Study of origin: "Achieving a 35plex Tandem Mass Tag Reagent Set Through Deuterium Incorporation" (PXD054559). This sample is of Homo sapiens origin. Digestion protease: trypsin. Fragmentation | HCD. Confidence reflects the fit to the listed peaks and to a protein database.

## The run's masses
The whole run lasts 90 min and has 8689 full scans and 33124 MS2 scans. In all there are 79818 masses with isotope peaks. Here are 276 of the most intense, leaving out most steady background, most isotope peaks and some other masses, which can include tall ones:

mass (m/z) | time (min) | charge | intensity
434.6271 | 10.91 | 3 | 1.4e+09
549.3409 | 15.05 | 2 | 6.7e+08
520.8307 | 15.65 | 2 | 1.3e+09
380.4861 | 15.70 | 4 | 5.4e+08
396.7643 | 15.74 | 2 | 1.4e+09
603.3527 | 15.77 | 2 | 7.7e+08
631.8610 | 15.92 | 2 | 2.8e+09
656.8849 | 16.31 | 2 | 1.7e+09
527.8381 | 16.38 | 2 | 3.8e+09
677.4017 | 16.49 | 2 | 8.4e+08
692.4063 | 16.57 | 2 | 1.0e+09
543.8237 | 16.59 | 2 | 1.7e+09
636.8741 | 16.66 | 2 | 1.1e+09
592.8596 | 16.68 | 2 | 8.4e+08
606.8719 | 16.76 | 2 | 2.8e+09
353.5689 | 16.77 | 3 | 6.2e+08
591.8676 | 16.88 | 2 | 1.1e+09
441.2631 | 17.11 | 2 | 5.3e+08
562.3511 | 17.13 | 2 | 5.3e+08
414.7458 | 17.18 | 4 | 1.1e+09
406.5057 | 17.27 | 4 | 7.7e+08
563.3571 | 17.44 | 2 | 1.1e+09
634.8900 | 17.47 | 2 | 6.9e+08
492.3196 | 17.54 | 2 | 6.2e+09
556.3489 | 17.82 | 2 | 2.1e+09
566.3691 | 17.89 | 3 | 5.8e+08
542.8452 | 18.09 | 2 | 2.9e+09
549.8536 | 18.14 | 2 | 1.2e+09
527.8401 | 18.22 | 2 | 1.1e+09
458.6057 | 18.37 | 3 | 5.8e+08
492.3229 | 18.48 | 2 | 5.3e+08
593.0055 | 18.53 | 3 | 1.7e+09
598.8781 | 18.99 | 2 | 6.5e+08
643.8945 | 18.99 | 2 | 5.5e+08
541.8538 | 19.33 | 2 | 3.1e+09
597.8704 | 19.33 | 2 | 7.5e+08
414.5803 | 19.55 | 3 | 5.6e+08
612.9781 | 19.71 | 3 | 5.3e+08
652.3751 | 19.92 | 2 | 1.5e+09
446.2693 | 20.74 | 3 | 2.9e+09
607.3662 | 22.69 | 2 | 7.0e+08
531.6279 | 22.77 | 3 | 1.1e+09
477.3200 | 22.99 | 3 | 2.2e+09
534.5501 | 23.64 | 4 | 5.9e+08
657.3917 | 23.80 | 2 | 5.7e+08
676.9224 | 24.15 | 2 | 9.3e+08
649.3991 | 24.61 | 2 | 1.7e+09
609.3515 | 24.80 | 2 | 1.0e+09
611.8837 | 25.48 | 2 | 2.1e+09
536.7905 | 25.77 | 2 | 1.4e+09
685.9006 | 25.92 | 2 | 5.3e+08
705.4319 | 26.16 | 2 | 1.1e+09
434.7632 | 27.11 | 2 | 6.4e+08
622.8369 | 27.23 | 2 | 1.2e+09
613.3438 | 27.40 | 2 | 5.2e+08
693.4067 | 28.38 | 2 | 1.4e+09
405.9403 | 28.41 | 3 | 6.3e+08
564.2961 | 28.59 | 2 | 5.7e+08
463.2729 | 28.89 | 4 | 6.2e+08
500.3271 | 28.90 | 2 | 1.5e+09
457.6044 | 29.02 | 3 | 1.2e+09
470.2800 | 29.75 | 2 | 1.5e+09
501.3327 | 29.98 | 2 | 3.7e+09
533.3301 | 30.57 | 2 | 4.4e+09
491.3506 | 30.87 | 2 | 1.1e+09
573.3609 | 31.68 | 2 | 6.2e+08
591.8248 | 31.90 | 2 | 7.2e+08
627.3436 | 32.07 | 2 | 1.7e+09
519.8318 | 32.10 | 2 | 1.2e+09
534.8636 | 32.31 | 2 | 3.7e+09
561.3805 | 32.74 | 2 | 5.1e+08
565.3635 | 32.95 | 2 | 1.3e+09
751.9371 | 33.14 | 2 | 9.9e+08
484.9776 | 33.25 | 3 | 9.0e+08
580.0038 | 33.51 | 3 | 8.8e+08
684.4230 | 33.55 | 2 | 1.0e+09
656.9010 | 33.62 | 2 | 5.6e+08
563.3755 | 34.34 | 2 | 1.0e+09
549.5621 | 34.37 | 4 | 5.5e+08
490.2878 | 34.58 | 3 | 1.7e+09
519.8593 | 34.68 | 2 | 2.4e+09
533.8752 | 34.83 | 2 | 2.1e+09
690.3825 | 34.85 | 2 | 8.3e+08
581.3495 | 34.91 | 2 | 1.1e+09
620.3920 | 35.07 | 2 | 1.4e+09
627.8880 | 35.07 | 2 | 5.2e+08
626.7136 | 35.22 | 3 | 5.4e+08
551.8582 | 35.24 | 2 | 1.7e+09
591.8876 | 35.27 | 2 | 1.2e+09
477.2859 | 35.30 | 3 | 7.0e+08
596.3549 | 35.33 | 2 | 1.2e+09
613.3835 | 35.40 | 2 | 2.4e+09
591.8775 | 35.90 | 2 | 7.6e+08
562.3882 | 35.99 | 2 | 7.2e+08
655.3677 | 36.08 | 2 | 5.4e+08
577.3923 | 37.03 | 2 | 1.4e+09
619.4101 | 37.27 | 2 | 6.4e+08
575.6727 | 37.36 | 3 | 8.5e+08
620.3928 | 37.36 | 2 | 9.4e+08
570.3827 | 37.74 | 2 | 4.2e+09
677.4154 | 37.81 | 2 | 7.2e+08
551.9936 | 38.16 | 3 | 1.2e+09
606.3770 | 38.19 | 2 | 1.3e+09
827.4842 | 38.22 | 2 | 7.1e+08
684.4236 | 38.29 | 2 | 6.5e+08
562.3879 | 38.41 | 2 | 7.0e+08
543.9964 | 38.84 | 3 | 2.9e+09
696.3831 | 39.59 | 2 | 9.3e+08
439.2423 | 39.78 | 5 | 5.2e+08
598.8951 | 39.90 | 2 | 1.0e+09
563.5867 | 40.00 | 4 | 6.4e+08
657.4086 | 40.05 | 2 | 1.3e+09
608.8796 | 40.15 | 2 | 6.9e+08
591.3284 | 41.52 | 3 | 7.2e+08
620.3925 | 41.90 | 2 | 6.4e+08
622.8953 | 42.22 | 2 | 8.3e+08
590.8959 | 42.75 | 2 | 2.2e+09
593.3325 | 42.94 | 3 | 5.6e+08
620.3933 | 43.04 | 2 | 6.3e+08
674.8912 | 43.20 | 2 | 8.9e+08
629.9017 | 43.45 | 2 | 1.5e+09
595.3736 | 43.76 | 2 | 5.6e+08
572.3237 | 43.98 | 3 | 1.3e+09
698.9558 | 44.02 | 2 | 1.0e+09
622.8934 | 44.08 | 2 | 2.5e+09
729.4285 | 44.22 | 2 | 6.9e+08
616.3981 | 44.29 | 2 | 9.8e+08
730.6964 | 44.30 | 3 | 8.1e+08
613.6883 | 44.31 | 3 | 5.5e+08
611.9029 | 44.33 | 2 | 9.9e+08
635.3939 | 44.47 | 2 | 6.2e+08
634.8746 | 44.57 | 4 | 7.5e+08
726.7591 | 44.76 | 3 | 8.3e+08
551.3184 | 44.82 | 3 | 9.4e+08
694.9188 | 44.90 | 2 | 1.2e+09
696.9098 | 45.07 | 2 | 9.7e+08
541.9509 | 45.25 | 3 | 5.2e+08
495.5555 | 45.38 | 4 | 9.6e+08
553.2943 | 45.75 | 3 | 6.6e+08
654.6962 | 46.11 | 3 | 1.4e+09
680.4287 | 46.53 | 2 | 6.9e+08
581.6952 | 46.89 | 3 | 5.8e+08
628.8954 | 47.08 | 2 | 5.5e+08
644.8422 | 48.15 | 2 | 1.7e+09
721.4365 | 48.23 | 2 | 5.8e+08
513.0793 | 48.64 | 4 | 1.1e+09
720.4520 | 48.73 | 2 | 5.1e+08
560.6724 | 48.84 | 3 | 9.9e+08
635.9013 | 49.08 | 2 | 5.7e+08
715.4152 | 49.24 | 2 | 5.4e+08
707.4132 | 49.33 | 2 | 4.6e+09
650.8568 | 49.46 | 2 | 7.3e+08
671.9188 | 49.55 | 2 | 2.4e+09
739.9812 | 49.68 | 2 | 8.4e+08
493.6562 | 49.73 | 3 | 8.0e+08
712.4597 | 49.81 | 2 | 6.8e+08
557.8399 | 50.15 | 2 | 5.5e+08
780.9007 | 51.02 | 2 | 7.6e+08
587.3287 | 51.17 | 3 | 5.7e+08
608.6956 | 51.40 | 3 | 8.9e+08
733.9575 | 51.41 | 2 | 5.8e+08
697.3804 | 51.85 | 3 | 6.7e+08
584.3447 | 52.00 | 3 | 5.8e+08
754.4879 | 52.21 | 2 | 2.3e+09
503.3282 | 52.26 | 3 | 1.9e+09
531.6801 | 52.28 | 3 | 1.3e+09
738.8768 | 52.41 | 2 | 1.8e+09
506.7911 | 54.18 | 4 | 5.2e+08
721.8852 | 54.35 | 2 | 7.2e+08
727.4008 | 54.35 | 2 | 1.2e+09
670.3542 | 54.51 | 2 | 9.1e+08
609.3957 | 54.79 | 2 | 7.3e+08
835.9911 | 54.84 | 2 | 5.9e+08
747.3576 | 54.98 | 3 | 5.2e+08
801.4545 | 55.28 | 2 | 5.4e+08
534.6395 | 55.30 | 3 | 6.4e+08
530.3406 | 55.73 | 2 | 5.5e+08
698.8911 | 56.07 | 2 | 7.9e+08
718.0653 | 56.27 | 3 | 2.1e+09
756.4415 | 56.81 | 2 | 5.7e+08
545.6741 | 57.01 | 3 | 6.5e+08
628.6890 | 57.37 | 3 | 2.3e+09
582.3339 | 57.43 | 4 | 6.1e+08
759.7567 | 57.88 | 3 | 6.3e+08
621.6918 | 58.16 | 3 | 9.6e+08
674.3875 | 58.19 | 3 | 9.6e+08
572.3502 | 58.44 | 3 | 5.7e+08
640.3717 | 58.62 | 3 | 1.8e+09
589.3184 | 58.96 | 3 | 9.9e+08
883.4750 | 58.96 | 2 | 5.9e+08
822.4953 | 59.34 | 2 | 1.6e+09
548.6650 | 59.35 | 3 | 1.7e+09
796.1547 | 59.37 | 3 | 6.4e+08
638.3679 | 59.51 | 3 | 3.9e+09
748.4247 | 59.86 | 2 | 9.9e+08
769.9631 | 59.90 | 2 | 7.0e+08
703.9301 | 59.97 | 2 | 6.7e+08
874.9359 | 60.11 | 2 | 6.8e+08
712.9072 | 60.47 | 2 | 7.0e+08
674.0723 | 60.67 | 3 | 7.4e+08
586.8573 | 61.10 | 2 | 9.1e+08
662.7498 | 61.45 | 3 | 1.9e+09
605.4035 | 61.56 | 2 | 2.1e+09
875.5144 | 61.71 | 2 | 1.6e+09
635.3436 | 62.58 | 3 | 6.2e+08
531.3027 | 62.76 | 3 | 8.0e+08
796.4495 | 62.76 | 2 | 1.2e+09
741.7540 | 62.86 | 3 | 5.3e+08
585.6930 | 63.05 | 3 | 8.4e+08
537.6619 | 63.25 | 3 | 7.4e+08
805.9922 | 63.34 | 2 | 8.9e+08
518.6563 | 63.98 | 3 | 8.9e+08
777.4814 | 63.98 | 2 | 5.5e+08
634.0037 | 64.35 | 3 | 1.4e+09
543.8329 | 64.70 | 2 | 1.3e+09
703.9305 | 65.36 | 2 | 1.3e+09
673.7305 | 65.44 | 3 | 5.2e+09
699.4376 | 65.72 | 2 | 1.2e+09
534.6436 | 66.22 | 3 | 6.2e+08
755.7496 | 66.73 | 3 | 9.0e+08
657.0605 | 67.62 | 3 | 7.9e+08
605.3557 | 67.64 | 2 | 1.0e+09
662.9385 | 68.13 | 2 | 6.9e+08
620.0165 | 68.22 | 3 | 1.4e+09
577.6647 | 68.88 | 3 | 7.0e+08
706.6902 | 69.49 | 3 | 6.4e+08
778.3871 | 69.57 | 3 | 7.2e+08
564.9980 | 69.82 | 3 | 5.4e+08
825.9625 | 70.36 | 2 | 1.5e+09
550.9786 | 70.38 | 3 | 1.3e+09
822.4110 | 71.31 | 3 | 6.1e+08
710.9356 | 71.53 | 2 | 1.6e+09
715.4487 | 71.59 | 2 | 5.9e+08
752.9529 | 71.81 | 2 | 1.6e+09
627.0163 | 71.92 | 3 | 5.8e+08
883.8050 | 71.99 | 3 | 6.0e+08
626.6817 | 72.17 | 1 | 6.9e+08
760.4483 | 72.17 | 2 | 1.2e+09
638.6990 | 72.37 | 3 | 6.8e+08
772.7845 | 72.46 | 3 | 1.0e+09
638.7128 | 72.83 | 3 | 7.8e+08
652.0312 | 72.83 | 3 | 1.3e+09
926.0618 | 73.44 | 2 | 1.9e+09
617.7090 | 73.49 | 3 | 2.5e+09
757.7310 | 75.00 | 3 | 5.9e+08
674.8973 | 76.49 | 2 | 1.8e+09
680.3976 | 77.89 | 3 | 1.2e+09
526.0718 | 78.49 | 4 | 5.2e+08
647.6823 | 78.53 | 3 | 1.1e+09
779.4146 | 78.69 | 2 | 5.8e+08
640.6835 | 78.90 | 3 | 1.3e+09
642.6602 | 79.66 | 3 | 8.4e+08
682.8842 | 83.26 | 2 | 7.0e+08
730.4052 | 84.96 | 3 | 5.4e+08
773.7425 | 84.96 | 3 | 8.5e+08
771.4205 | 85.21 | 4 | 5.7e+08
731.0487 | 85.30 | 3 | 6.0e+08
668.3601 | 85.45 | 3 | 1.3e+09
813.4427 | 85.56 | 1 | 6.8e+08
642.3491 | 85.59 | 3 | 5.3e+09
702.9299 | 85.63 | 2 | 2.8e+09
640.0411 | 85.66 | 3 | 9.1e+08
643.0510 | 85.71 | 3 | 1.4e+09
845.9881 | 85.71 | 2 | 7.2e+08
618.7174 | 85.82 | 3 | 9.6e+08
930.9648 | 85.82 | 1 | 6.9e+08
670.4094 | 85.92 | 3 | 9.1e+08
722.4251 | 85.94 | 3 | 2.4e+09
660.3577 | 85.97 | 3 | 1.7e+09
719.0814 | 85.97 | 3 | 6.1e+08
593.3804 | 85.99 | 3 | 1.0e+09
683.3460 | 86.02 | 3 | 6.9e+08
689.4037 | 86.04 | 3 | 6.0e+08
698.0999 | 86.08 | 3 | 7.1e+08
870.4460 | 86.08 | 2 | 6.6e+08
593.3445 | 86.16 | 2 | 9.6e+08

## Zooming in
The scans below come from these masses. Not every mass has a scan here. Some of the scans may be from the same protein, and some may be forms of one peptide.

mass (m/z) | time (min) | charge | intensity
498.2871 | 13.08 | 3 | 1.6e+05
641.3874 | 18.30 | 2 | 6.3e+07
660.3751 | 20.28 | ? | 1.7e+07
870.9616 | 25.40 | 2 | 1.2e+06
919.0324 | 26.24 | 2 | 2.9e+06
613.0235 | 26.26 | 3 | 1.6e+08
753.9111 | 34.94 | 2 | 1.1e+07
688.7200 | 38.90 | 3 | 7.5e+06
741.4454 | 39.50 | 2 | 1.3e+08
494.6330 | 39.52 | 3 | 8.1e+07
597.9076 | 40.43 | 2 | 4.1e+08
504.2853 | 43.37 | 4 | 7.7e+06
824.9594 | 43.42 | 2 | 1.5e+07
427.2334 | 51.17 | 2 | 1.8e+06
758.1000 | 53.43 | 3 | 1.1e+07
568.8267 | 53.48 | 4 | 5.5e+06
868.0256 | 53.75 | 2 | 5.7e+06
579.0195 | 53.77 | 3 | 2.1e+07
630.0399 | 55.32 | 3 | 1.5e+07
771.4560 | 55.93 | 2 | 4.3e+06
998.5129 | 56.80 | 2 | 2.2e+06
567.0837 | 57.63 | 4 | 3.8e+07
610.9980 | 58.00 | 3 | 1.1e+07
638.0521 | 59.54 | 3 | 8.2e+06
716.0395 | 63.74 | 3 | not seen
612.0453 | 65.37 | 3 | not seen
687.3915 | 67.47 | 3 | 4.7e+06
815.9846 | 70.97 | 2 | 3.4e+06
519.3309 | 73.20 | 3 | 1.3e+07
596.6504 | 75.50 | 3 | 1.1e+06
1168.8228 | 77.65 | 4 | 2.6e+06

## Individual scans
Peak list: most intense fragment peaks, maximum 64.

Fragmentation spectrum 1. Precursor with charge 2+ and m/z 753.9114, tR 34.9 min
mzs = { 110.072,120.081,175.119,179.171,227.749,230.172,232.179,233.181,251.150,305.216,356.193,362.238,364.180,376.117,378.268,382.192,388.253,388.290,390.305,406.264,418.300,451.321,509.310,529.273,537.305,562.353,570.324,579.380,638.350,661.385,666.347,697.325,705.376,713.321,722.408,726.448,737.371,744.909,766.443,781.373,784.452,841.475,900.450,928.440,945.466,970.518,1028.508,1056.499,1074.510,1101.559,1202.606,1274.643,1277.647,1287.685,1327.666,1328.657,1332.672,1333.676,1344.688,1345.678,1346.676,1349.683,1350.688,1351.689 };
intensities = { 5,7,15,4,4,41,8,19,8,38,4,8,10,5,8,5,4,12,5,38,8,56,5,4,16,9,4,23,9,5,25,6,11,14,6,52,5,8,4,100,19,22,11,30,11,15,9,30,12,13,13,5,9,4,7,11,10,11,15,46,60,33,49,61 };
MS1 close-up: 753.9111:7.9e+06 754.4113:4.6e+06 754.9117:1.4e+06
Peak annotations: 451.321 y1 | 579.380 y2 | 726.448 y3 | 841.475 y4 | 970.518 y5 | 1101.559 y6 | 406.264 b1 | 537.305 b2 | 666.347 b3 | 781.373 b4 | 928.440 b5 | 1056.499 b6 | 562.353 y2-NH3 | 378.268 a1 | 509.310 a2 | 638.350 a3 | 900.450 a5 | 1028.508 a6 | 744.909 precursor-H2O++ | 376.117 int(MED) | 120.081 Imm-F | 305.216 tag ion
Peptide call: (tmtpro)-TMEDFQK(tmtpro)
Estimated confidence: 99%
Source protein: Bifunctional glutamate/proline--tRNA ligase (EPRS1, P07814)

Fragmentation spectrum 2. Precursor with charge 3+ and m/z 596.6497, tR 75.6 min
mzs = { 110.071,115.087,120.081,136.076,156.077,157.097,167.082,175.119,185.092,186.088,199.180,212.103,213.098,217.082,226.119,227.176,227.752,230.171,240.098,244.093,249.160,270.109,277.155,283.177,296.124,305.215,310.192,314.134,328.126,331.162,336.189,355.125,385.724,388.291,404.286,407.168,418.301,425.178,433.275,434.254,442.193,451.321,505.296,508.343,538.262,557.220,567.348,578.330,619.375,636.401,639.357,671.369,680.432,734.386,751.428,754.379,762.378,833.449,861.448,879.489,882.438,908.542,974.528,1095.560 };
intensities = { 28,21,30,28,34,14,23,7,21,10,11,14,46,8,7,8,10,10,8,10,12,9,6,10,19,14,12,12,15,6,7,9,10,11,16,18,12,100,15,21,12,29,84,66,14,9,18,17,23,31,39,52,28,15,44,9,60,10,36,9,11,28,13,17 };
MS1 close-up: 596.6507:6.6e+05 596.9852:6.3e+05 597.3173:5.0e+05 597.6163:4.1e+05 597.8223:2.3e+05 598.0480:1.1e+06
Peak annotations: 156.077 y1 | 213.098 y2 | 328.126 y3 | 425.178 y4 | 538.262 y5 | 434.254 b1 | 505.296 b2 | 762.378 b4 | 861.448 b5 | 974.528 b6 | 407.168 y4-H2O | 734.386 a4 | 833.449 a5 | 270.109 int(PDG) | 110.071 Imm-H | 136.076 Imm-Y | 305.215 tag ion
Peptide call: (tmtpro)-EAPC(cam)VLIYIPDGH
Estimated confidence: 99%
Source protein: Bifunctional glutamate/proline--tRNA ligase (EPRS1, P07814)

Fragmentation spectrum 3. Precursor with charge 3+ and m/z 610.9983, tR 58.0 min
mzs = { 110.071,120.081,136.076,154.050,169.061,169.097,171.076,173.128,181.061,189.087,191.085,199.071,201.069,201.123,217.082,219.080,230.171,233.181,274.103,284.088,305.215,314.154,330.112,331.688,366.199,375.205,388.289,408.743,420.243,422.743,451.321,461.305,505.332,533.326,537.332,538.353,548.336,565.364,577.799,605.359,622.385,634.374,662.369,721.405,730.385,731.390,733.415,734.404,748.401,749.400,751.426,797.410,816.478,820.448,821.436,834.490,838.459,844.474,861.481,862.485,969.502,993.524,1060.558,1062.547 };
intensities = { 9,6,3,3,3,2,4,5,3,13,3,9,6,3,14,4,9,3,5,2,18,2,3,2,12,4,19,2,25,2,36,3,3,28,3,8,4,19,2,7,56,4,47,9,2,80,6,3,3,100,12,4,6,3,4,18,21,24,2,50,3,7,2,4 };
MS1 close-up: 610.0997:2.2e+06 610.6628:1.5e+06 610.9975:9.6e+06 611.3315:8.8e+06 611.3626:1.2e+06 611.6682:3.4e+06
Peak annotations: 451.321 y1 | 565.364 y2 | 622.385 y3 | 751.426 y4 | 838.459 y5 | 969.502 y6 | 420.243 b1 | 533.326 b2 | 662.369 b3 | 749.400 b4 | 862.485 b5 | 993.524 b6 | 548.336 y2-NH3 | 605.359 y3-NH3 | 733.415 y4-H2O | 734.404 y4-NH3 | 820.448 y5-H2O | 821.436 y5-NH3 | 731.390 b4-H2O | 844.474 b5-H2O | 1062.547 b7-H2O | 505.332 a2 | 634.374 a3 | 721.405 a4 | 834.490 a5 | 173.128 int(SL-CO) | 189.087 int(ES-CO) | 191.085 int(MS-CO) | 199.071 int(ES-H2O) | 201.069 int(MS-H2O) | 201.123 int(SL) | 217.082 int(ES) | 219.080 int(MS) | 274.103 int(SEG) | 305.215 tag ion
Peptide call: (tmtpro)-DIESLMSEGNK(tmtpro)
Estimated confidence: 99%
Source protein: Kinesin-like protein KIF13B (KIF13B, Q9NQT8) (or a close relative)

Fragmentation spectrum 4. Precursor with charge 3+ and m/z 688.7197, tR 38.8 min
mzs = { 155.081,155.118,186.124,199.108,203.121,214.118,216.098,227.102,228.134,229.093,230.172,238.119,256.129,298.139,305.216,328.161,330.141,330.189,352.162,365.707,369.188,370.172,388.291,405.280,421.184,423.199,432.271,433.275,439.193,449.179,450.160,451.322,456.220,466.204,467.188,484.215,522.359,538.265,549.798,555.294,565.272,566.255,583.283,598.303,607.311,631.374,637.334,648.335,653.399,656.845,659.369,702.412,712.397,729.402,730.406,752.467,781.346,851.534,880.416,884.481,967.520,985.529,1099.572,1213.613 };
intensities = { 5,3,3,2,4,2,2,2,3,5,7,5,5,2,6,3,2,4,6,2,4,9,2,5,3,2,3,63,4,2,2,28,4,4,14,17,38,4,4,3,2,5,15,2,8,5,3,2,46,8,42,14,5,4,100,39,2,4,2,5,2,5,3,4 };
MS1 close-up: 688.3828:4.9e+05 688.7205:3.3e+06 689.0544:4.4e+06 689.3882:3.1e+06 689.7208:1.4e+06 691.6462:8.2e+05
Peak annotations: 451.322 y1 | 522.359 y2 | 653.399 y3 | 752.467 y4 | 851.534 y5 | 433.275 b1 | 659.369 b3 | 730.406 b4 | 884.481 b6 | 985.529 b7 | 1099.572 b8 | 1213.613 b9 | 712.397 b4-H2O | 967.520 b7-H2O | 405.280 a1 | 631.374 a3 | 702.412 a4 | 155.081 int(PG) | 186.124 int(NV-CO) | 199.108 int(PE-CO) | 214.118 int(NV) | 216.098 int(TN) | 227.102 int(PE) | 229.093 int(NN) | 238.119 int(PGT-H2O) | 256.129 int(PGT) | 298.139 int(PEA) | 328.161 int(NNV) | 330.141 int(TNN) | 370.172 int(PGTN) | 484.215 int(PGTNN) | 583.283 int(PGTNNV) | 305.216 tag ion
Peptide call: (tmtpro)-QPEAPGTNNVVMAK(tmtpro)
Estimated confidence: 99%
Source protein: Rab proteins geranylgeranyltransferase component A 2 (CHML, P26374)

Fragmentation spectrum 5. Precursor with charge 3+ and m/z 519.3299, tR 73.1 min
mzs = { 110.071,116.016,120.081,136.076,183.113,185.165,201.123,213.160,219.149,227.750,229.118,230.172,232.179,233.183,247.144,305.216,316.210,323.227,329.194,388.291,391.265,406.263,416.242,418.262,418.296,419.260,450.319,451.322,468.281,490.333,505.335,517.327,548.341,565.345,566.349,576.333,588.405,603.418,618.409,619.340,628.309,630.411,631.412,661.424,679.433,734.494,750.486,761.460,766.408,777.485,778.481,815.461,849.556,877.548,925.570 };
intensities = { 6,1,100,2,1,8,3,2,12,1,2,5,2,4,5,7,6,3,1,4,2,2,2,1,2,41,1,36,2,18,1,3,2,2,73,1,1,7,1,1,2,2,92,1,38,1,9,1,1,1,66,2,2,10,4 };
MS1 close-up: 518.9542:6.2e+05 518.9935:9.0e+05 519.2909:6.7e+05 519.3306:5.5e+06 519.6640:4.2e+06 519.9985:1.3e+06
Peak annotations: 451.322 y1 | 566.349 y2 | 679.433 y3 | 925.570 y5 | 419.260 b1 | 631.412 b3 | 778.481 b4 | 877.548 b5 | 548.341 y2-H2O | 661.424 y3-H2O | 761.460 b4-NH3 | 391.265 a1 | 490.333 a2 | 603.418 a3 | 750.486 a4 | 849.556 a5 | 185.165 int(VI-CO) | 201.123 int(ID-CO) | 213.160 int(VI) | 219.149 int(FV-CO) | 229.118 int(ID) | 247.144 int(FV) | 120.081 Imm-F | 305.216 tag ion
Peptide call: (tmtpro)-NVIFVIDK(tmtpro)
Estimated confidence: 99%
Source protein: Inter-alpha-trypsin inhibitor heavy chain H4 (ITIH4, Q3T052, Bos taurus), a common contaminant

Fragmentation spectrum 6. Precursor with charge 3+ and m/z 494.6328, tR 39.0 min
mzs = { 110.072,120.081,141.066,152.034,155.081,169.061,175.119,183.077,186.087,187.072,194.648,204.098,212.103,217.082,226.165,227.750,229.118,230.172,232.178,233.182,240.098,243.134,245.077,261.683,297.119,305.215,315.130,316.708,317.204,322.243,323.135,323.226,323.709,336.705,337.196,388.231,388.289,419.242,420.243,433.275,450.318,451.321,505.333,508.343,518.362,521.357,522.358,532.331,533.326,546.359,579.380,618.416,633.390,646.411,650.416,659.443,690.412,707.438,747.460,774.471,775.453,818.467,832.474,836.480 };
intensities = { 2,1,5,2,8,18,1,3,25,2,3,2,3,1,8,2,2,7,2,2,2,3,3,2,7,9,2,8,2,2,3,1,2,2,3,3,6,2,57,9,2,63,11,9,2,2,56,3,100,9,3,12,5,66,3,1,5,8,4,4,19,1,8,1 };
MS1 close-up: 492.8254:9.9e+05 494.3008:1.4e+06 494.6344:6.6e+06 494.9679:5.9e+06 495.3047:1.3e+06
Peak annotations: 451.321 y1 | 226.165 y1++ | 522.358 y2 | 261.683 y2++ | 650.416 y3 | 707.438 y4 | 836.480 y5 | 420.243 b1 | 533.326 b2 | 646.411 b3 | 775.453 b4 | 832.474 b5 | 633.390 y3-NH3 | 690.412 y4-NH3 | 818.467 y5-H2O | 505.333 a2 | 618.416 a3 | 747.460 a4 | 169.061 int(EG-H2O) | 186.087 int(GQ) | 187.072 int(EG) | 243.134 int(LE) | 297.119 int(EGQ-H2O) | 315.130 int(EGQ) | 305.215 tag ion
Peptide call: (tmtpro)-DLLEGQAK(tmtpro)
Estimated confidence: 99%
Source protein: Mitochondrial import inner membrane translocase subunit TIM14 (DNAJC19, Q96DA6)

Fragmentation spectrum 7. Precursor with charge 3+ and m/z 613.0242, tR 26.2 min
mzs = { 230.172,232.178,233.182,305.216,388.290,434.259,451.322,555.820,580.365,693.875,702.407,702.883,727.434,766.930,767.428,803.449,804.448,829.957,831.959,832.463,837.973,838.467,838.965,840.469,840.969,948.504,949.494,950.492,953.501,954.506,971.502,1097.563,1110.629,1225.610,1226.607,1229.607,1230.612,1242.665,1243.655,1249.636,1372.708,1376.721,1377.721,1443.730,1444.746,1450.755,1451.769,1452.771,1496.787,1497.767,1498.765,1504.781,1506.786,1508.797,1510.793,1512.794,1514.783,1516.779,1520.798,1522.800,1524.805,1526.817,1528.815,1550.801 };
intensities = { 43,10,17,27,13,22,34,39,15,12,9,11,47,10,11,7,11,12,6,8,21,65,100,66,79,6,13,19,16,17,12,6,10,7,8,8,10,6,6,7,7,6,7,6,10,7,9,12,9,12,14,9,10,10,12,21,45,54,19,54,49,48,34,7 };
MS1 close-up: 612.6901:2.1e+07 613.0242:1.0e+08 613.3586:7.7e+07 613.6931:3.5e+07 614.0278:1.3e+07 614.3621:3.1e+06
Peak annotations: 451.322 y1 | 580.365 y2 | 727.434 y3 | 971.502 y5 | 702.407 y6++ | 434.259 b1 | 1110.629 b4 | 555.820 b4++ | 693.875 b6++ | 953.501 y5-H2O | 305.216 tag ion | 954.506 y5-H2O isotope
Peptide call: (tmtpro)-EK(tmtpro)EDFEK(tmtpro)
Estimated confidence: 99%
Source protein: Bifunctional glutamate/proline--tRNA ligase (EPRS1, P07814)

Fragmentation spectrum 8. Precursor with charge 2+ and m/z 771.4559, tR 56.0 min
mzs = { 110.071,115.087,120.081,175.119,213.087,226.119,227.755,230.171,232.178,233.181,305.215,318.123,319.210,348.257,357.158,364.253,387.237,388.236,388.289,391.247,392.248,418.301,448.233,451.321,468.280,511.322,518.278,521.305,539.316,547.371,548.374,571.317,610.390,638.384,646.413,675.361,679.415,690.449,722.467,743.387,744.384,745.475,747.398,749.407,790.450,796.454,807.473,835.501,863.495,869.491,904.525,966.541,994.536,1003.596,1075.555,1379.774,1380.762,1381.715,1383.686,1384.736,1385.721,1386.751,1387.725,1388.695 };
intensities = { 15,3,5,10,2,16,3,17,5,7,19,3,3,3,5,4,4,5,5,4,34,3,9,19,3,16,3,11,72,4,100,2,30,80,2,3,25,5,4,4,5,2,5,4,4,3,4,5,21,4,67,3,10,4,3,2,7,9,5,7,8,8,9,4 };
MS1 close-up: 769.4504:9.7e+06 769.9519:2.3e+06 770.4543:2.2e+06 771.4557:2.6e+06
Peak annotations: 451.321 y1 | 548.374 y2 | 679.415 y3 | 807.473 y4 | 904.525 y5 | 1003.596 y6 | 392.248 b1 | 539.316 b2 | 638.384 b3 | 863.495 b5 | 994.536 b6 | 790.450 y4-NH3 | 521.305 b2-H2O | 364.253 a1 | 511.322 a2 | 610.390 a3 | 835.501 a5 | 966.541 a6 | 226.119 int(PQ) | 357.158 int(PQM) | 120.081 Imm-F | 305.215 tag ion
Peptide call: (tmtpro)-SFVPQMPK(tmtpro)
Estimated confidence: 99%
Source protein: Kinesin-like protein KIF13B (KIF13B, Q9NQT8)

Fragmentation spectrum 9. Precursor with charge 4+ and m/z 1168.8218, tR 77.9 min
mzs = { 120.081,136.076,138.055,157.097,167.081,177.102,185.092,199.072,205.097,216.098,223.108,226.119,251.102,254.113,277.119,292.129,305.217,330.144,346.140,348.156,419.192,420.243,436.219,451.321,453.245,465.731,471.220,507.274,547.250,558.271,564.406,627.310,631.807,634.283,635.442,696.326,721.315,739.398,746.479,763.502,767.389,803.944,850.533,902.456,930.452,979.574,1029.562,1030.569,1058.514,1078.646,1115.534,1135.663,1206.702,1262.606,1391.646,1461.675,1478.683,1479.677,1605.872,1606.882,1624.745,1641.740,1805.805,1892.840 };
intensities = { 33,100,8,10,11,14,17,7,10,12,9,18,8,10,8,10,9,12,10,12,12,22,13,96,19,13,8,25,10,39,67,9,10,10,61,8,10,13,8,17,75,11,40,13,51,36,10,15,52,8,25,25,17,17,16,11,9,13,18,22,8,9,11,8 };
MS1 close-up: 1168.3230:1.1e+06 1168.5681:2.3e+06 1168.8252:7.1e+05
Peak annotations: 451.321 y1 | 564.406 y2 | 635.442 y3 | 763.502 y4 | 850.533 y5 | 979.574 y6 | 1078.646 y7 | 1135.663 y8 | 1206.702 y9 | 1605.872 y13 | 1029.562 y18++ | 420.243 b1 | 507.274 b2 | 767.389 b4 | 930.452 b5 | 1058.514 b6 | 1115.534 b7 | 1262.606 b8 | 1391.646 b9 | 1478.683 b10 | 1641.740 b11 | 746.479 y4-NH3 | 739.398 a4 | 902.456 a5 | 157.097 int(GV) | 167.081 int(SP-H2O) | 177.102 int(GF-CO) | 185.092 int(SP) | 205.097 int(GF) | 216.098 int(QS) | 223.108 int(SY-CO) | 226.119 int(PGA) | 251.102 int(SY) | 277.119 int(FE) | 292.129 int(YQ) | 330.144 int(SPY-H2O) | 348.156 int(SPY) | 419.192 int(PSYA) | 453.245 int(PGALN) | 471.220 int(PSSQA) | 547.250 int(PSYAQ) | 634.283 int(PSYAQS) | 120.081 Imm-F | 136.076 Imm-Y | 305.217 tag ion | 1479.677 b10 isotope | 1606.882 y13 isotope
Peptide call: (tmtpro)-DSPYYQGFESYYSPSYAQSSPGALNPSSQAGVESQALK(tmtpro) at M+3
Estimated confidence: 95%
Source protein: Zinc finger protein 609 (ZNF609, O15014)

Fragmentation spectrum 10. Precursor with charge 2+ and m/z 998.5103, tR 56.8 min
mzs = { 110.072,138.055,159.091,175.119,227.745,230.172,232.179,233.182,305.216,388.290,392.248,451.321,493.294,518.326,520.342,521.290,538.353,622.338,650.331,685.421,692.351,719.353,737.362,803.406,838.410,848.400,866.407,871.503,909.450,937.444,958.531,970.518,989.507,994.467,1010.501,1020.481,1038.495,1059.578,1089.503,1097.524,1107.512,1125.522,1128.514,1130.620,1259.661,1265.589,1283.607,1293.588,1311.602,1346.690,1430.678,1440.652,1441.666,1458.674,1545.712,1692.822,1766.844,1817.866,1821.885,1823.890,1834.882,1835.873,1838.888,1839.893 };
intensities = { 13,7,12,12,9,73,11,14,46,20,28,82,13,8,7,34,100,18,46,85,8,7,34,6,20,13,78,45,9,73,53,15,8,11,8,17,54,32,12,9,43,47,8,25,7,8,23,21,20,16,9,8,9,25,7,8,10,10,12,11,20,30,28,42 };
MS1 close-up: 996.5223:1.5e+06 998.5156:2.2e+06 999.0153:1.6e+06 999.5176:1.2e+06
Peak annotations: 451.321 y1 | 538.353 y2 | 685.421 y3 | 871.503 y4 | 958.531 y5 | 1059.578 y6 | 1130.620 y7 | 1259.661 y8 | 1346.690 y9 | 392.248 b1 | 521.290 b2 | 650.331 b3 | 737.362 b4 | 866.407 b5 | 937.444 b6 | 1038.495 b7 | 1125.522 b8 | 1311.602 b9 | 1458.674 b10 | 1545.712 b11 | 520.342 y2-H2O | 719.353 b4-H2O | 848.400 b5-H2O | 1020.481 b7-H2O | 1107.512 b8-H2O | 1293.588 b9-H2O | 1440.652 b10-H2O | 493.294 a2 | 622.338 a3 | 838.410 a5 | 909.450 a6 | 1010.501 a7 | 1097.524 a8 | 1283.607 a9 | 1430.678 a10 | 989.507 precursor-H2O++ | 159.091 Imm-W | 305.216 tag ion | 1441.666 b10-H2O isotope
Peptide call: (tmtpro)-SEESEATSWFSK(tmtpro)
Estimated confidence: 99%
Source protein: Synaptojanin-1 (SYNJ1, O43426)

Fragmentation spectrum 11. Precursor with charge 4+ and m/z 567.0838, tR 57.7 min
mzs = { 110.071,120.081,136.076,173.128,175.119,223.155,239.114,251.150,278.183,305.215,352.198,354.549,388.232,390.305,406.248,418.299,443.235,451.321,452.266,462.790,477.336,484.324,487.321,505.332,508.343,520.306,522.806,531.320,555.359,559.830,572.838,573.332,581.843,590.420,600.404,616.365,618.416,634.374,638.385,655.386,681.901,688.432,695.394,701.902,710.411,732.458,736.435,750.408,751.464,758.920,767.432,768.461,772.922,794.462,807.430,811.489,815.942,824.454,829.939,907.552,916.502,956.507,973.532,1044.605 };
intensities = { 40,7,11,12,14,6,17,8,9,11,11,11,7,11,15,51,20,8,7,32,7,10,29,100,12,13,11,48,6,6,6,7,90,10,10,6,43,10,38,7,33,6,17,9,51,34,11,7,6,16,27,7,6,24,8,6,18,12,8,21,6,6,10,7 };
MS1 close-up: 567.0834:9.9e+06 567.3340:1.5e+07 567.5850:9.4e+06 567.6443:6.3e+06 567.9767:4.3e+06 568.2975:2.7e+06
Peak annotations: 175.119 y1 | 443.235 y4 | 811.489 y7 | 406.248 y7++ | 462.790 y8++ | 531.320 y9++ | 354.549 y9+++ | 581.843 y10++ | 388.232 y10+++ | 638.385 y11++ | 681.901 y12++ | 710.411 y13++ | 767.432 y14++ | 824.454 y15++ | 418.299 b1 | 505.332 b2 | 618.416 b3 | 732.458 b4 | 695.394 y6-NH3 | 794.462 y7-NH3 | 907.552 y8-NH3 | 1044.605 y9-NH3 | 522.806 y9-NH3++ | 572.838 y10-H2O++ | 573.332 y10-NH3++ | 701.902 y13-NH3++ | 758.920 y14-NH3++ | 815.942 y15-NH3++ | 487.321 b2-H2O | 600.404 b3-H2O | 973.532 b7-NH3 | 390.305 a1 | 477.336 a2 | 590.420 a3 | 223.155 int(HL-CO) | 239.114 int(TH) | 251.150 int(HL) | 352.198 int(ITH) | 110.071 Imm-H | 305.215 tag ion
Peptide call: (tmtpro)-LSLNNGSITHLVIRPNGR
Estimated confidence: 99%
Source protein: Serine/threonine-protein phosphatase PGAM5, mitochondrial (PGAM5, Q96HS1)

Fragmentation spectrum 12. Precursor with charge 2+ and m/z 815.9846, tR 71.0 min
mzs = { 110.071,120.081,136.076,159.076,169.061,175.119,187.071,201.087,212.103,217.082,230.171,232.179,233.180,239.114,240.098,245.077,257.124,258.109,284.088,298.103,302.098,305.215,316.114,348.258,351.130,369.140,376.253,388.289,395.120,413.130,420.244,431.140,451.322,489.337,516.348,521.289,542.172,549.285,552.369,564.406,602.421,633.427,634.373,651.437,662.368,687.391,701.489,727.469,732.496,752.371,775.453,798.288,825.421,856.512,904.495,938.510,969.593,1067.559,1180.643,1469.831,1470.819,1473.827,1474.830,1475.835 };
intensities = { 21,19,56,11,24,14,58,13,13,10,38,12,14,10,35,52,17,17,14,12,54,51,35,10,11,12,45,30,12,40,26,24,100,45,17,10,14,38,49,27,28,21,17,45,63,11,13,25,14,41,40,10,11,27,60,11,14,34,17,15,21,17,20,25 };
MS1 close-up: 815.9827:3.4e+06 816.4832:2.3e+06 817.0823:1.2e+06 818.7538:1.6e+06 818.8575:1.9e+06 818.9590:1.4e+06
Peak annotations: 451.322 y1 | 564.406 y2 | 727.469 y3 | 856.512 y4 | 969.593 y5 | 420.244 b1 | 549.285 b2 | 662.368 b3 | 775.453 b4 | 904.495 b5 | 1067.559 b6 | 1180.643 b7 | 521.289 a2 | 634.373 a3 | 136.076 Imm-Y | 305.215 tag ion
Peptide call: (tmtpro)-DELIEYIK(tmtpro)
Estimated confidence: 99%
Source protein: Coiled-coil domain-containing protein 91 (CCDC91, Q7Z6B0)

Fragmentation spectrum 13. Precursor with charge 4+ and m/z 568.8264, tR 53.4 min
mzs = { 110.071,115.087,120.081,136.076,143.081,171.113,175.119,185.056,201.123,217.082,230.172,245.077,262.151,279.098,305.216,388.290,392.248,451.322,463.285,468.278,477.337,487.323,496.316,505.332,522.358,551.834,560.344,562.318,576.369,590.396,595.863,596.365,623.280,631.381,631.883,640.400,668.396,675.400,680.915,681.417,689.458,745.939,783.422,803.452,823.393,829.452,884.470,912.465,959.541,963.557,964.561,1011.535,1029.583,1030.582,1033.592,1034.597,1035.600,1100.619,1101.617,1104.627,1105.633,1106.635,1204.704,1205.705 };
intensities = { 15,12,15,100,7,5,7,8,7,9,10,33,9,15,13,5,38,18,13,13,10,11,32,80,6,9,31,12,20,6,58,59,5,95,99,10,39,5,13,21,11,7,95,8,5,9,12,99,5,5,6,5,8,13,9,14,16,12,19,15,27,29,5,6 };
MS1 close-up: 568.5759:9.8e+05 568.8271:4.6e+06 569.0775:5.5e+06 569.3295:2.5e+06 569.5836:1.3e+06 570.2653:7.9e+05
Peak annotations: 451.322 y1 | 496.316 y6++ | 560.344 y7++ | 595.863 y8++ | 631.381 y9++ | 680.915 y10++ | 392.248 b1 | 505.332 b2 | 668.396 b3 | 783.422 b4 | 912.465 b5 | 1011.535 b6 | 590.396 y2-NH3 | 689.458 y3-NH3 | 551.834 y7-NH3++ | 487.323 b2-H2O | 477.337 a2 | 640.400 a3 | 884.470 a5 | 115.087 int(AA-CO) | 143.081 int(AA) | 171.113 int(VA) | 217.082 int(DE-CO) | 245.077 int(DE) | 279.098 int(YD) | 136.076 Imm-Y | 305.216 tag ion | 596.365 y8++ isotope | 631.883 y9++ isotope | 681.417 y10++ isotope
Peptide call: (tmtpro)-SLYDEVAAQGEVVRK(tmtpro)
Estimated confidence: 99%
Source protein: Bifunctional glutamate/proline--tRNA ligase (EPRS1, P07814)

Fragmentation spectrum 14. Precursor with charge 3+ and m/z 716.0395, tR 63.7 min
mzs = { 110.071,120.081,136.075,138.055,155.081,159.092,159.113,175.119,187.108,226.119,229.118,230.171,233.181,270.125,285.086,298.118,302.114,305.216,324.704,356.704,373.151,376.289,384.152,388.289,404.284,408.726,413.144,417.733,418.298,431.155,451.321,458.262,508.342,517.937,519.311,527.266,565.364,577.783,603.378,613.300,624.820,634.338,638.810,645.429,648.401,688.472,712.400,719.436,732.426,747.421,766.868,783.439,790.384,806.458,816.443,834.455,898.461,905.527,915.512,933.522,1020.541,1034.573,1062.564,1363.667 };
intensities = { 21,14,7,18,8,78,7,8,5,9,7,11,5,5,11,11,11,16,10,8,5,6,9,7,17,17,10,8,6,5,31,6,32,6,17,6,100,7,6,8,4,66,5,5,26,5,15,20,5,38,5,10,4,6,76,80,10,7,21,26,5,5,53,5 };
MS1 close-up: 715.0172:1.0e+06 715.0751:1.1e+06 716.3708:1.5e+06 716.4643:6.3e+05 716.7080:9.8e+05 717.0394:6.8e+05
Peak annotations: 451.321 y1 | 508.342 y2 | 565.364 y3 | 712.400 y4 | 356.704 y4++ | 783.439 y5 | 898.461 y6 | 404.284 b1 | 519.311 b2 | 634.338 b3 | 747.421 b4 | 834.455 b5 | 933.522 b6 | 1062.564 b7 | 1363.667 b9 | 648.401 y4-CH4SO | 324.704 y4-CH4SO++ | 719.436 y5-CH4SO | 1020.541 y7-CH4SO | 816.443 b5-H2O | 915.512 b6-H2O | 376.289 a1 | 806.458 a5 | 905.527 a6 | 1034.573 a7 | 159.113 int(SV-CO) | 187.108 int(SV) | 229.118 int(DL) | 302.114 int(WD) | 373.151 int(WDA) | 413.144 int(EWD-H2O) | 431.155 int(EWD) | 159.092 Imm-W | 305.216 tag ion
Peptide call: (tmtpro)-VDDLSVEWDAM(ox)GGK(tmtpro)
Estimated confidence: 99%
Source protein: Fibronectin type III and SPRY domain-containing protein 1 (FSD1, Q9BTV5)

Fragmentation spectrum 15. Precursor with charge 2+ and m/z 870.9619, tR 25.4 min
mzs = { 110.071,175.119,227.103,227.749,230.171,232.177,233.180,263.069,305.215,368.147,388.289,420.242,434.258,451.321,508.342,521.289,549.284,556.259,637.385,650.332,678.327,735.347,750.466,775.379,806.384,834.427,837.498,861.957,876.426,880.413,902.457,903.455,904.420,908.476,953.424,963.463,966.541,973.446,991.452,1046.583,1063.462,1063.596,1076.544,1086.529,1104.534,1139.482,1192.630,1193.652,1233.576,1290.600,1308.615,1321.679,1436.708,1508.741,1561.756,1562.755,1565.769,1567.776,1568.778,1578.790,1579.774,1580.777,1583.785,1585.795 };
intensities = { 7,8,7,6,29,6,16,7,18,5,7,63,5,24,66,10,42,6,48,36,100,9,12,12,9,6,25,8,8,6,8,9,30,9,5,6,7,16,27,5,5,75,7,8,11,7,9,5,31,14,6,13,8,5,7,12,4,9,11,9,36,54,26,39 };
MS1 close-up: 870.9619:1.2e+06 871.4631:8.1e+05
Peak annotations: 451.321 y1 | 508.342 y2 | 637.385 y3 | 750.466 y4 | 837.498 y5 | 966.541 y6 | 1063.596 y7 | 1192.630 y8 | 1321.679 y9 | 420.242 b1 | 549.284 b2 | 678.327 b3 | 775.379 b4 | 904.420 b5 | 991.452 b6 | 1104.534 b7 | 1233.576 b8 | 1290.600 b9 | 973.446 b6-H2O | 1086.529 b7-H2O | 521.289 a2 | 650.332 a3 | 876.426 a5 | 963.463 a6 | 1076.544 a7 | 861.957 precursor-H2O++ | 227.103 int(EP) | 556.259 int(PESIE) | 305.215 tag ion
Peptide call: (tmtpro)-DEEPESIEGK(tmtpro)
Estimated confidence: 99%
Source protein: Zinc finger protein 609 (ZNF609, O15014)

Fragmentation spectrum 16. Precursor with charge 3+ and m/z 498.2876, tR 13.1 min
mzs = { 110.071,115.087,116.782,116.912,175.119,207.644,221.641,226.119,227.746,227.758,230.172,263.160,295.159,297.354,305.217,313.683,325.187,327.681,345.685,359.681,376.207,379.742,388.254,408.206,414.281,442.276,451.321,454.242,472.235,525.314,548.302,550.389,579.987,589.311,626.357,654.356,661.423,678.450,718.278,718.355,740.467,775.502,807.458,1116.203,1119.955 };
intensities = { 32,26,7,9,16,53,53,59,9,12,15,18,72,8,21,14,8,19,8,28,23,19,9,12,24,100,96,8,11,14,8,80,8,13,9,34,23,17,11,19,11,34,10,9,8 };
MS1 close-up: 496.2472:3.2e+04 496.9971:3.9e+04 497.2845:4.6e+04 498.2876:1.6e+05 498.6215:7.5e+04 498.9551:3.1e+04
Peak annotations: 451.321 y1 | 550.389 y2 | 678.450 y3 | 775.502 y4 | 388.254 y4++ | 442.276 b1 | 221.641 b1++ | 589.311 b2 | 295.159 b2++ | 718.355 b3 | 359.681 b3++ | 408.206 b4++ | 472.235 b5++ | 661.423 y3-NH3 | 379.742 y4-NH3++ | 525.314 b2-CH4SO | 654.356 b3-CH4SO | 414.281 a1 | 226.119 int(PQ) | 325.187 int(PQV) | 110.071 Imm-H | 305.217 tag ion
Peptide call: (tmtpro)-HM(ox)EPQVK(tmtpro)
Estimated confidence: 99%
Source protein: Mitochondrial import inner membrane translocase subunit TIM14 (DNAJC19, Q96DA6)

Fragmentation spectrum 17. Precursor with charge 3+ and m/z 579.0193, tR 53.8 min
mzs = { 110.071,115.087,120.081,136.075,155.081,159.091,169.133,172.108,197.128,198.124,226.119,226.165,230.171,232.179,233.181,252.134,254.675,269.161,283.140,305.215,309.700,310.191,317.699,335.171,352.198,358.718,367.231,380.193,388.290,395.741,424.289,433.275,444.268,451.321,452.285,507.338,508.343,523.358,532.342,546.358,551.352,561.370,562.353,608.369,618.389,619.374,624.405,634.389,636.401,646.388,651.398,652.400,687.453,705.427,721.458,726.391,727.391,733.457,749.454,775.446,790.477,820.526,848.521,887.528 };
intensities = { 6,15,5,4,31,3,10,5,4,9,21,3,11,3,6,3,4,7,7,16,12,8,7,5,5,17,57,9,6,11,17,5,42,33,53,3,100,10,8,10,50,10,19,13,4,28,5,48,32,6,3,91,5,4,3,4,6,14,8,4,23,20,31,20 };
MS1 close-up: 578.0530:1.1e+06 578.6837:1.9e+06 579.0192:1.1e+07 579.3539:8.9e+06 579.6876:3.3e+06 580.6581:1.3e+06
Peak annotations: 451.321 y1 | 226.165 y1++ | 508.343 y2 | 254.675 y2++ | 636.401 y3 | 733.457 y4 | 367.231 y4++ | 790.477 y5 | 395.741 y5++ | 887.528 y6 | 444.268 y6++ | 452.285 b1 | 551.352 b2 | 652.400 b3 | 749.454 b4 | 848.521 b5 | 618.389 y3-H2O | 619.374 y3-NH3 | 310.191 y3-NH3++ | 358.718 y4-NH3++ | 634.389 b3-H2O | 424.289 a1 | 523.358 a2 | 624.405 a3 | 721.458 a4 | 820.526 a5 | 155.081 int(PG) | 169.133 int(PV-CO) | 197.128 int(PV) | 198.124 int(PQ-CO) | 226.119 int(PQ) | 252.134 int(PGP) | 283.140 int(GPQ) | 380.193 int(PGPQ) | 120.081 Imm-F | 305.215 tag ion
Peptide call: (tmtpro)-FVTPVPGPQGK(tmtpro)
Estimated confidence: 99%
Source protein: Zinc finger protein 609 (ZNF609, O15014)

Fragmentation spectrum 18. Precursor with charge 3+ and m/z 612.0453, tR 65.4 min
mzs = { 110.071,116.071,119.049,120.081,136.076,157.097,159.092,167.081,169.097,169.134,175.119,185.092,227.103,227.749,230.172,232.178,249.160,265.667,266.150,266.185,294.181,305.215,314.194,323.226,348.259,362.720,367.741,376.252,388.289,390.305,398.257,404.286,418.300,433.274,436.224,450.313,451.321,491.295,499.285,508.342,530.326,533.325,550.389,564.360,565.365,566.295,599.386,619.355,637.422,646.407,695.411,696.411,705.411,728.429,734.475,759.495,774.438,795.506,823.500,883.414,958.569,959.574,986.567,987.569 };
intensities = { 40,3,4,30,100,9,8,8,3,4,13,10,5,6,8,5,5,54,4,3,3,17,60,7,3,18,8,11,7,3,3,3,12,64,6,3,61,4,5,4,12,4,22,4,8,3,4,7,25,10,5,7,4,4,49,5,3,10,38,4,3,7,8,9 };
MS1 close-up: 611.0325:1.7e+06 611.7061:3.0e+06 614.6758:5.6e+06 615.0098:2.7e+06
Peak annotations: 451.321 y1 | 550.389 y2 | 637.422 y3 | 734.475 y4 | 367.741 y4++ | 376.252 b1 | 433.274 b2 | 530.326 b3 | 823.500 b6 | 986.567 b7 | 348.259 a1 | 795.506 a6 | 958.569 a7 | 157.097 int(PS-CO) | 167.081 int(PS-H2O) | 185.092 int(PS) | 294.181 int(PPV) | 136.076 Imm-Y | 305.215 tag ion | 959.574 a7 isotope | 987.569 b7 isotope
Peptide call: (tmtpro)-AGPPPVYLPSVK(tmtpro) at M+1
Estimated confidence: 99%
Source protein: BTB/POZ domain-containing protein 7 (BTBD7, Q9P203)

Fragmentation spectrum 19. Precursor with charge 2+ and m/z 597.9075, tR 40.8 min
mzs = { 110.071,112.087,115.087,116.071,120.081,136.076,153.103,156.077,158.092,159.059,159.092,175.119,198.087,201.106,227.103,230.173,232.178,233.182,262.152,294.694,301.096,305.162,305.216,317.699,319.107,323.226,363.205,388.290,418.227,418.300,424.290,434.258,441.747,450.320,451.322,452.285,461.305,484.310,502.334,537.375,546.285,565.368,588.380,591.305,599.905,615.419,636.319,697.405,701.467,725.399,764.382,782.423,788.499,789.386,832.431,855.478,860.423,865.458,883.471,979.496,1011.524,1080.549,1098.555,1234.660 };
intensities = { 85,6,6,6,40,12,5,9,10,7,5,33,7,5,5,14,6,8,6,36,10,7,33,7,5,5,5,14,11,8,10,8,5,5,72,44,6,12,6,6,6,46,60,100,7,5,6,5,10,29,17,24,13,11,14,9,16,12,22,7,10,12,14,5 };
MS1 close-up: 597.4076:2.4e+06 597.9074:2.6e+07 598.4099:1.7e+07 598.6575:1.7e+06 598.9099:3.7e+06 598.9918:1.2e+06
Peak annotations: nothing assigned
Peptide call: no peptide assigned

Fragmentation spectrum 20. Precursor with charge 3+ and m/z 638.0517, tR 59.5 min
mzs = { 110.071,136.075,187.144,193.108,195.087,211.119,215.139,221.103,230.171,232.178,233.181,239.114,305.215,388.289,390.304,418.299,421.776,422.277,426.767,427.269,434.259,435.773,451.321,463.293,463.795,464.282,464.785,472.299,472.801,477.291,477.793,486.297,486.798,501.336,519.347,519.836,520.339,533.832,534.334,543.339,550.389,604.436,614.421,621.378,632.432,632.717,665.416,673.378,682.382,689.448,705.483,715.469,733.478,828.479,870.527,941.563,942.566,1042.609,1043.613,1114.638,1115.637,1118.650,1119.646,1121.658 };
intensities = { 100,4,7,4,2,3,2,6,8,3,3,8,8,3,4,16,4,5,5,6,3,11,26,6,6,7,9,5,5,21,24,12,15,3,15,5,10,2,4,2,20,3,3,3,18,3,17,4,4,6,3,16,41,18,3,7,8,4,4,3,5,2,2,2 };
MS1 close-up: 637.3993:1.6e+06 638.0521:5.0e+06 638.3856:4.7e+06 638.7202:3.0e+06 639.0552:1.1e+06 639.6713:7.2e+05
Peak annotations: 451.321 y1 | 550.389 y2 | 665.416 y3 | 828.479 y4 | 941.563 y5 | 1042.609 y6 | 418.299 b1 | 519.347 b2 | 632.432 b3 | 733.478 b4 | 435.773 b5++ | 486.297 b6++ | 501.336 b2-H2O | 614.421 b3-H2O | 715.469 b4-H2O | 426.767 b5-H2O++ | 477.291 b6-H2O++ | 533.832 b7-H2O++ | 390.304 a1 | 604.436 a3 | 705.483 a4 | 187.144 int(TL-CO) | 211.119 int(TH-CO) | 215.139 int(TL) | 221.103 int(TH-H2O) | 239.114 int(TH) | 110.071 Imm-H | 136.075 Imm-Y | 305.215 tag ion | 477.793 b6-H2O++ isotope | 1043.613 y6 isotope
Peptide call: (tmtpro)-ITLTHTLYDVK(tmtpro)
Estimated confidence: 99%
Source protein: Kinesin-like protein KIF13B (KIF13B, Q9NQT8)

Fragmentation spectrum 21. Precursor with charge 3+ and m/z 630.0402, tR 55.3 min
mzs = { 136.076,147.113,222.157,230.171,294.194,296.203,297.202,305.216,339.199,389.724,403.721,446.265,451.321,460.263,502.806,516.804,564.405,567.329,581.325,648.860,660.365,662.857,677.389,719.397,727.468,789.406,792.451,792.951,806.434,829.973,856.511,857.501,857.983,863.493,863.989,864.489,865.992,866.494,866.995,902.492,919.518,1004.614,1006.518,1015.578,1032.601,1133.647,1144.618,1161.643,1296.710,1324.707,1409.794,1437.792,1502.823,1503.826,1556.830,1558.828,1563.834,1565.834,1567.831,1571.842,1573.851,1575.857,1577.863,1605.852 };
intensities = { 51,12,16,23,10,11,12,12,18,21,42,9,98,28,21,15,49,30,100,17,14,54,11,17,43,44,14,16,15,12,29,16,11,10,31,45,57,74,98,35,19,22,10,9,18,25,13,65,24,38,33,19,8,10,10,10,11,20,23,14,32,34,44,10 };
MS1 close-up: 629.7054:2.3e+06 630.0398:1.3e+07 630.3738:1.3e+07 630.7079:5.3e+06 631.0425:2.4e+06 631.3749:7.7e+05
Against scan 12, this peptide measures about 257.14 Da heavier. Recurring here: scan 12's y1, y2, y3 and y4. Shifted by that mass: scan 12's b1 to 677.389 (b3 here), b2 to 806.434 (b4 here), b3 to 919.518 (b5 here), b4 to 1032.601 (b6 here), b5 to 1161.643 (b7 here).
Peak annotations: 451.321 y1 | 564.405 y2 | 727.468 y3 | 856.511 y4 | 677.389 b3 | 339.199 b3++ | 806.434 b4 | 403.721 b4++ | 919.518 b5 | 460.263 b5++ | 1032.601 b6 | 516.804 b6++ | 1161.643 b7 | 581.325 b7++ | 1324.707 b8 | 662.857 b8++ | 1437.792 b9 | 719.397 b9++ | 660.365 b3-NH3 | 789.406 b4-NH3 | 902.492 b5-NH3 | 1015.578 b6-NH3 | 1144.618 b7-NH3 | 1133.647 a7 | 1296.710 a8 | 1409.794 a9 | 136.076 Imm-Y | 305.216 tag ion
Peptide call: (tmtpro)-TRDELIEYIK(tmtpro)
Estimated confidence: 99%
Source protein: Coiled-coil domain-containing protein 91 (CCDC91, Q7Z6B0)

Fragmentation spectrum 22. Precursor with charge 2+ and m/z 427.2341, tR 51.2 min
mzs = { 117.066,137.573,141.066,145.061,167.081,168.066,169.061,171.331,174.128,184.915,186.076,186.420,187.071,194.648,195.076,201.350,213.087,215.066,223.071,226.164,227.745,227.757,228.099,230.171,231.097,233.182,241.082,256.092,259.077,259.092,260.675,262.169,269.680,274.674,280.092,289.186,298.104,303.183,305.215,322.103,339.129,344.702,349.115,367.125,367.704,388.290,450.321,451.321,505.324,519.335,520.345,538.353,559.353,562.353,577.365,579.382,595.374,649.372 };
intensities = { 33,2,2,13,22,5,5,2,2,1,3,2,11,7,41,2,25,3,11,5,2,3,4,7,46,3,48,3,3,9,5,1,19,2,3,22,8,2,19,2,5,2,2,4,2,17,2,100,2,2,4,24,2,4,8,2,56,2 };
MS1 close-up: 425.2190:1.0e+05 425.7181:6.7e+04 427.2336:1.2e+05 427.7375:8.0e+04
Peak annotations: nothing assigned
Peptide call: no confident match

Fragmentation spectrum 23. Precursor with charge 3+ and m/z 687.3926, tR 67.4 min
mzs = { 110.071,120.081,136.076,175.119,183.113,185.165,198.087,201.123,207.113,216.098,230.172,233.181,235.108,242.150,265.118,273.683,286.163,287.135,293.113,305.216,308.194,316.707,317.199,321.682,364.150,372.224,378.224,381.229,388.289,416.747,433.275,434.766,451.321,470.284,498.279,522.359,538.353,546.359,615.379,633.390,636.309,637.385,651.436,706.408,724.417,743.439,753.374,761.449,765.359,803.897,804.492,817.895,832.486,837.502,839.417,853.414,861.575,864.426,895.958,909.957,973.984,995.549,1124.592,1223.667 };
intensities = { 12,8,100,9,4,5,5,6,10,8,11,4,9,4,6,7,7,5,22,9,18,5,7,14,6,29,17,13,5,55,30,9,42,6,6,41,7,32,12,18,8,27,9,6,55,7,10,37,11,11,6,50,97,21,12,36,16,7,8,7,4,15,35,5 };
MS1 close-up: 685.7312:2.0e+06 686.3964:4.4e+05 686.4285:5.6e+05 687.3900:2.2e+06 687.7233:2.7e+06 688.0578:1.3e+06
Peak annotations: 451.321 y1 | 522.359 y2 | 637.385 y3 | 724.417 y4 | 837.502 y5 | 433.275 b1 | 546.359 b2 | 633.390 b3 | 761.449 b4 | 832.486 b5 | 995.549 b6 | 1124.592 b7 | 1223.667 b8 | 706.408 y4-H2O | 615.379 b3-H2O | 743.439 b4-H2O | 804.492 a5 | 183.113 int(IS-H2O) | 198.087 int(SQ-H2O) | 201.123 int(IS) | 207.113 int(AY-CO) | 216.098 int(SQ) | 235.108 int(AY) | 265.118 int(YE-CO) | 287.135 int(SQA) | 293.113 int(YE) | 364.150 int(AYE) | 136.076 Imm-Y | 305.216 tag ion
Peptide call: (tmtpro)-QISQAYEVLSDAK(tmtpro)
Estimated confidence: 99%
Source protein: DnaJ homolog subfamily A member 1 (DNAJA1, P31689)

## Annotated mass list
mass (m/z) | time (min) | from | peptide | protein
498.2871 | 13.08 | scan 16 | (tmtpro)-HM(ox)EPQVK(tmtpro) | DNAJC19
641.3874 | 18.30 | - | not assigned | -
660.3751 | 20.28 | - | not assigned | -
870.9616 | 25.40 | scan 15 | (tmtpro)-DEEPESIEGK(tmtpro) | ZNF609
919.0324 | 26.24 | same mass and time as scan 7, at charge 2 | (tmtpro)-EK(tmtpro)EDFEK(tmtpro) | EPRS1
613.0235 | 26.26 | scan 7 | (tmtpro)-EK(tmtpro)EDFEK(tmtpro) | EPRS1
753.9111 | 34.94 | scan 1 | (tmtpro)-TMEDFQK(tmtpro) | EPRS1
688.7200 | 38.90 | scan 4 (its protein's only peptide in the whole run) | (tmtpro)-QPEAPGTNNVVMAK(tmtpro) | CHML (rests on one peptide)
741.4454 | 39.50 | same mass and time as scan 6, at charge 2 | (tmtpro)-DLLEGQAK(tmtpro) | DNAJC19
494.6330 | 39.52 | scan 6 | (tmtpro)-DLLEGQAK(tmtpro) | DNAJC19
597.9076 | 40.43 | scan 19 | not assigned | -
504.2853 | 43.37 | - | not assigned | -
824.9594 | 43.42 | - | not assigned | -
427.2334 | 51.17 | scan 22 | not assigned | -
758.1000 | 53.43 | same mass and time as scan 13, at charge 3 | (tmtpro)-SLYDEVAAQGEVVRK(tmtpro) | EPRS1
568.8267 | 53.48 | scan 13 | (tmtpro)-SLYDEVAAQGEVVRK(tmtpro) | EPRS1
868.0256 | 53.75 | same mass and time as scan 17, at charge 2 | (tmtpro)-FVTPVPGPQGK(tmtpro) | ZNF609
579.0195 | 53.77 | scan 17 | (tmtpro)-FVTPVPGPQGK(tmtpro) | ZNF609
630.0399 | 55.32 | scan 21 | (tmtpro)-TRDELIEYIK(tmtpro) | CCDC91
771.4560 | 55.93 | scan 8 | (tmtpro)-SFVPQMPK(tmtpro) | KIF13B
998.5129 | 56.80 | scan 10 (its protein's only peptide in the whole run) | (tmtpro)-SEESEATSWFSK(tmtpro) | SYNJ1 (rests on one peptide)
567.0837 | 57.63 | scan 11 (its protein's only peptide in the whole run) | (tmtpro)-LSLNNGSITHLVIRPNGR | PGAM5 (rests on one peptide)
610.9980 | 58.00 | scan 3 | (tmtpro)-DIESLMSEGNK(tmtpro) | KIF13B (or a close relative)
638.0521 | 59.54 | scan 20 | (tmtpro)-ITLTHTLYDVK(tmtpro) | KIF13B
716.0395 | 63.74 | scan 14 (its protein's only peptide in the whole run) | (tmtpro)-VDDLSVEWDAM(ox)GGK(tmtpro) | FSD1 (rests on one peptide)
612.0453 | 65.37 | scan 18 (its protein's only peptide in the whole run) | (tmtpro)-AGPPPVYLPSVK(tmtpro) at M+1 | BTBD7 (rests on one peptide)
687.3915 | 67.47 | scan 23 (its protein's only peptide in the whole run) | (tmtpro)-QISQAYEVLSDAK(tmtpro) | DNAJA1 (rests on one peptide)
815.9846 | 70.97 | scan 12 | (tmtpro)-DELIEYIK(tmtpro) | CCDC91
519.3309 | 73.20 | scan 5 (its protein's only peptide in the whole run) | (tmtpro)-NVIFVIDK(tmtpro) | ITIH4 of Bos taurus, a contaminant (rests on one peptide)
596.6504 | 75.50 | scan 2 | (tmtpro)-EAPC(cam)VLIYIPDGH | EPRS1
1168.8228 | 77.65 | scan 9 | (tmtpro)-DSPYYQGFESYYSPSYAQSSPGALNPSSQAGVESQALK(tmtpro) at M+3 | ZNF609

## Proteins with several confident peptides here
- Scans 1, 2, 7 and 13: 4 peptides of Bifunctional glutamate/proline--tRNA ligase (EPRS1, P07814). These scans cover residues 244-250, 694-706, 825-839 and 1429-1435 of its 1512 residues.
- Scans 3, 8 and 20: 3 peptides of Kinesin-like protein KIF13B (KIF13B, Q9NQT8). These scans cover residues 196-206, 228-238 and 1456-1463 of its 1826 residues. 1 of the peptides could also come from a close relative.
- Scans 6 and 16: 2 peptides of Mitochondrial import inner membrane translocase subunit TIM14 (DNAJC19, Q96DA6). These scans cover residues 28-34 and 108-115 of its 116 residues.
- Scans 9, 15 and 17: 3 peptides of Zinc finger protein 609 (ZNF609, O15014). These scans cover residues 74-84, 888-925 and 929-938 of its 1411 residues.
- Scans 12 and 21: 2 peptides of Coiled-coil domain-containing protein 91 (CCDC91, Q7Z6B0). These scans cover residues 392-401 of its 441 residues.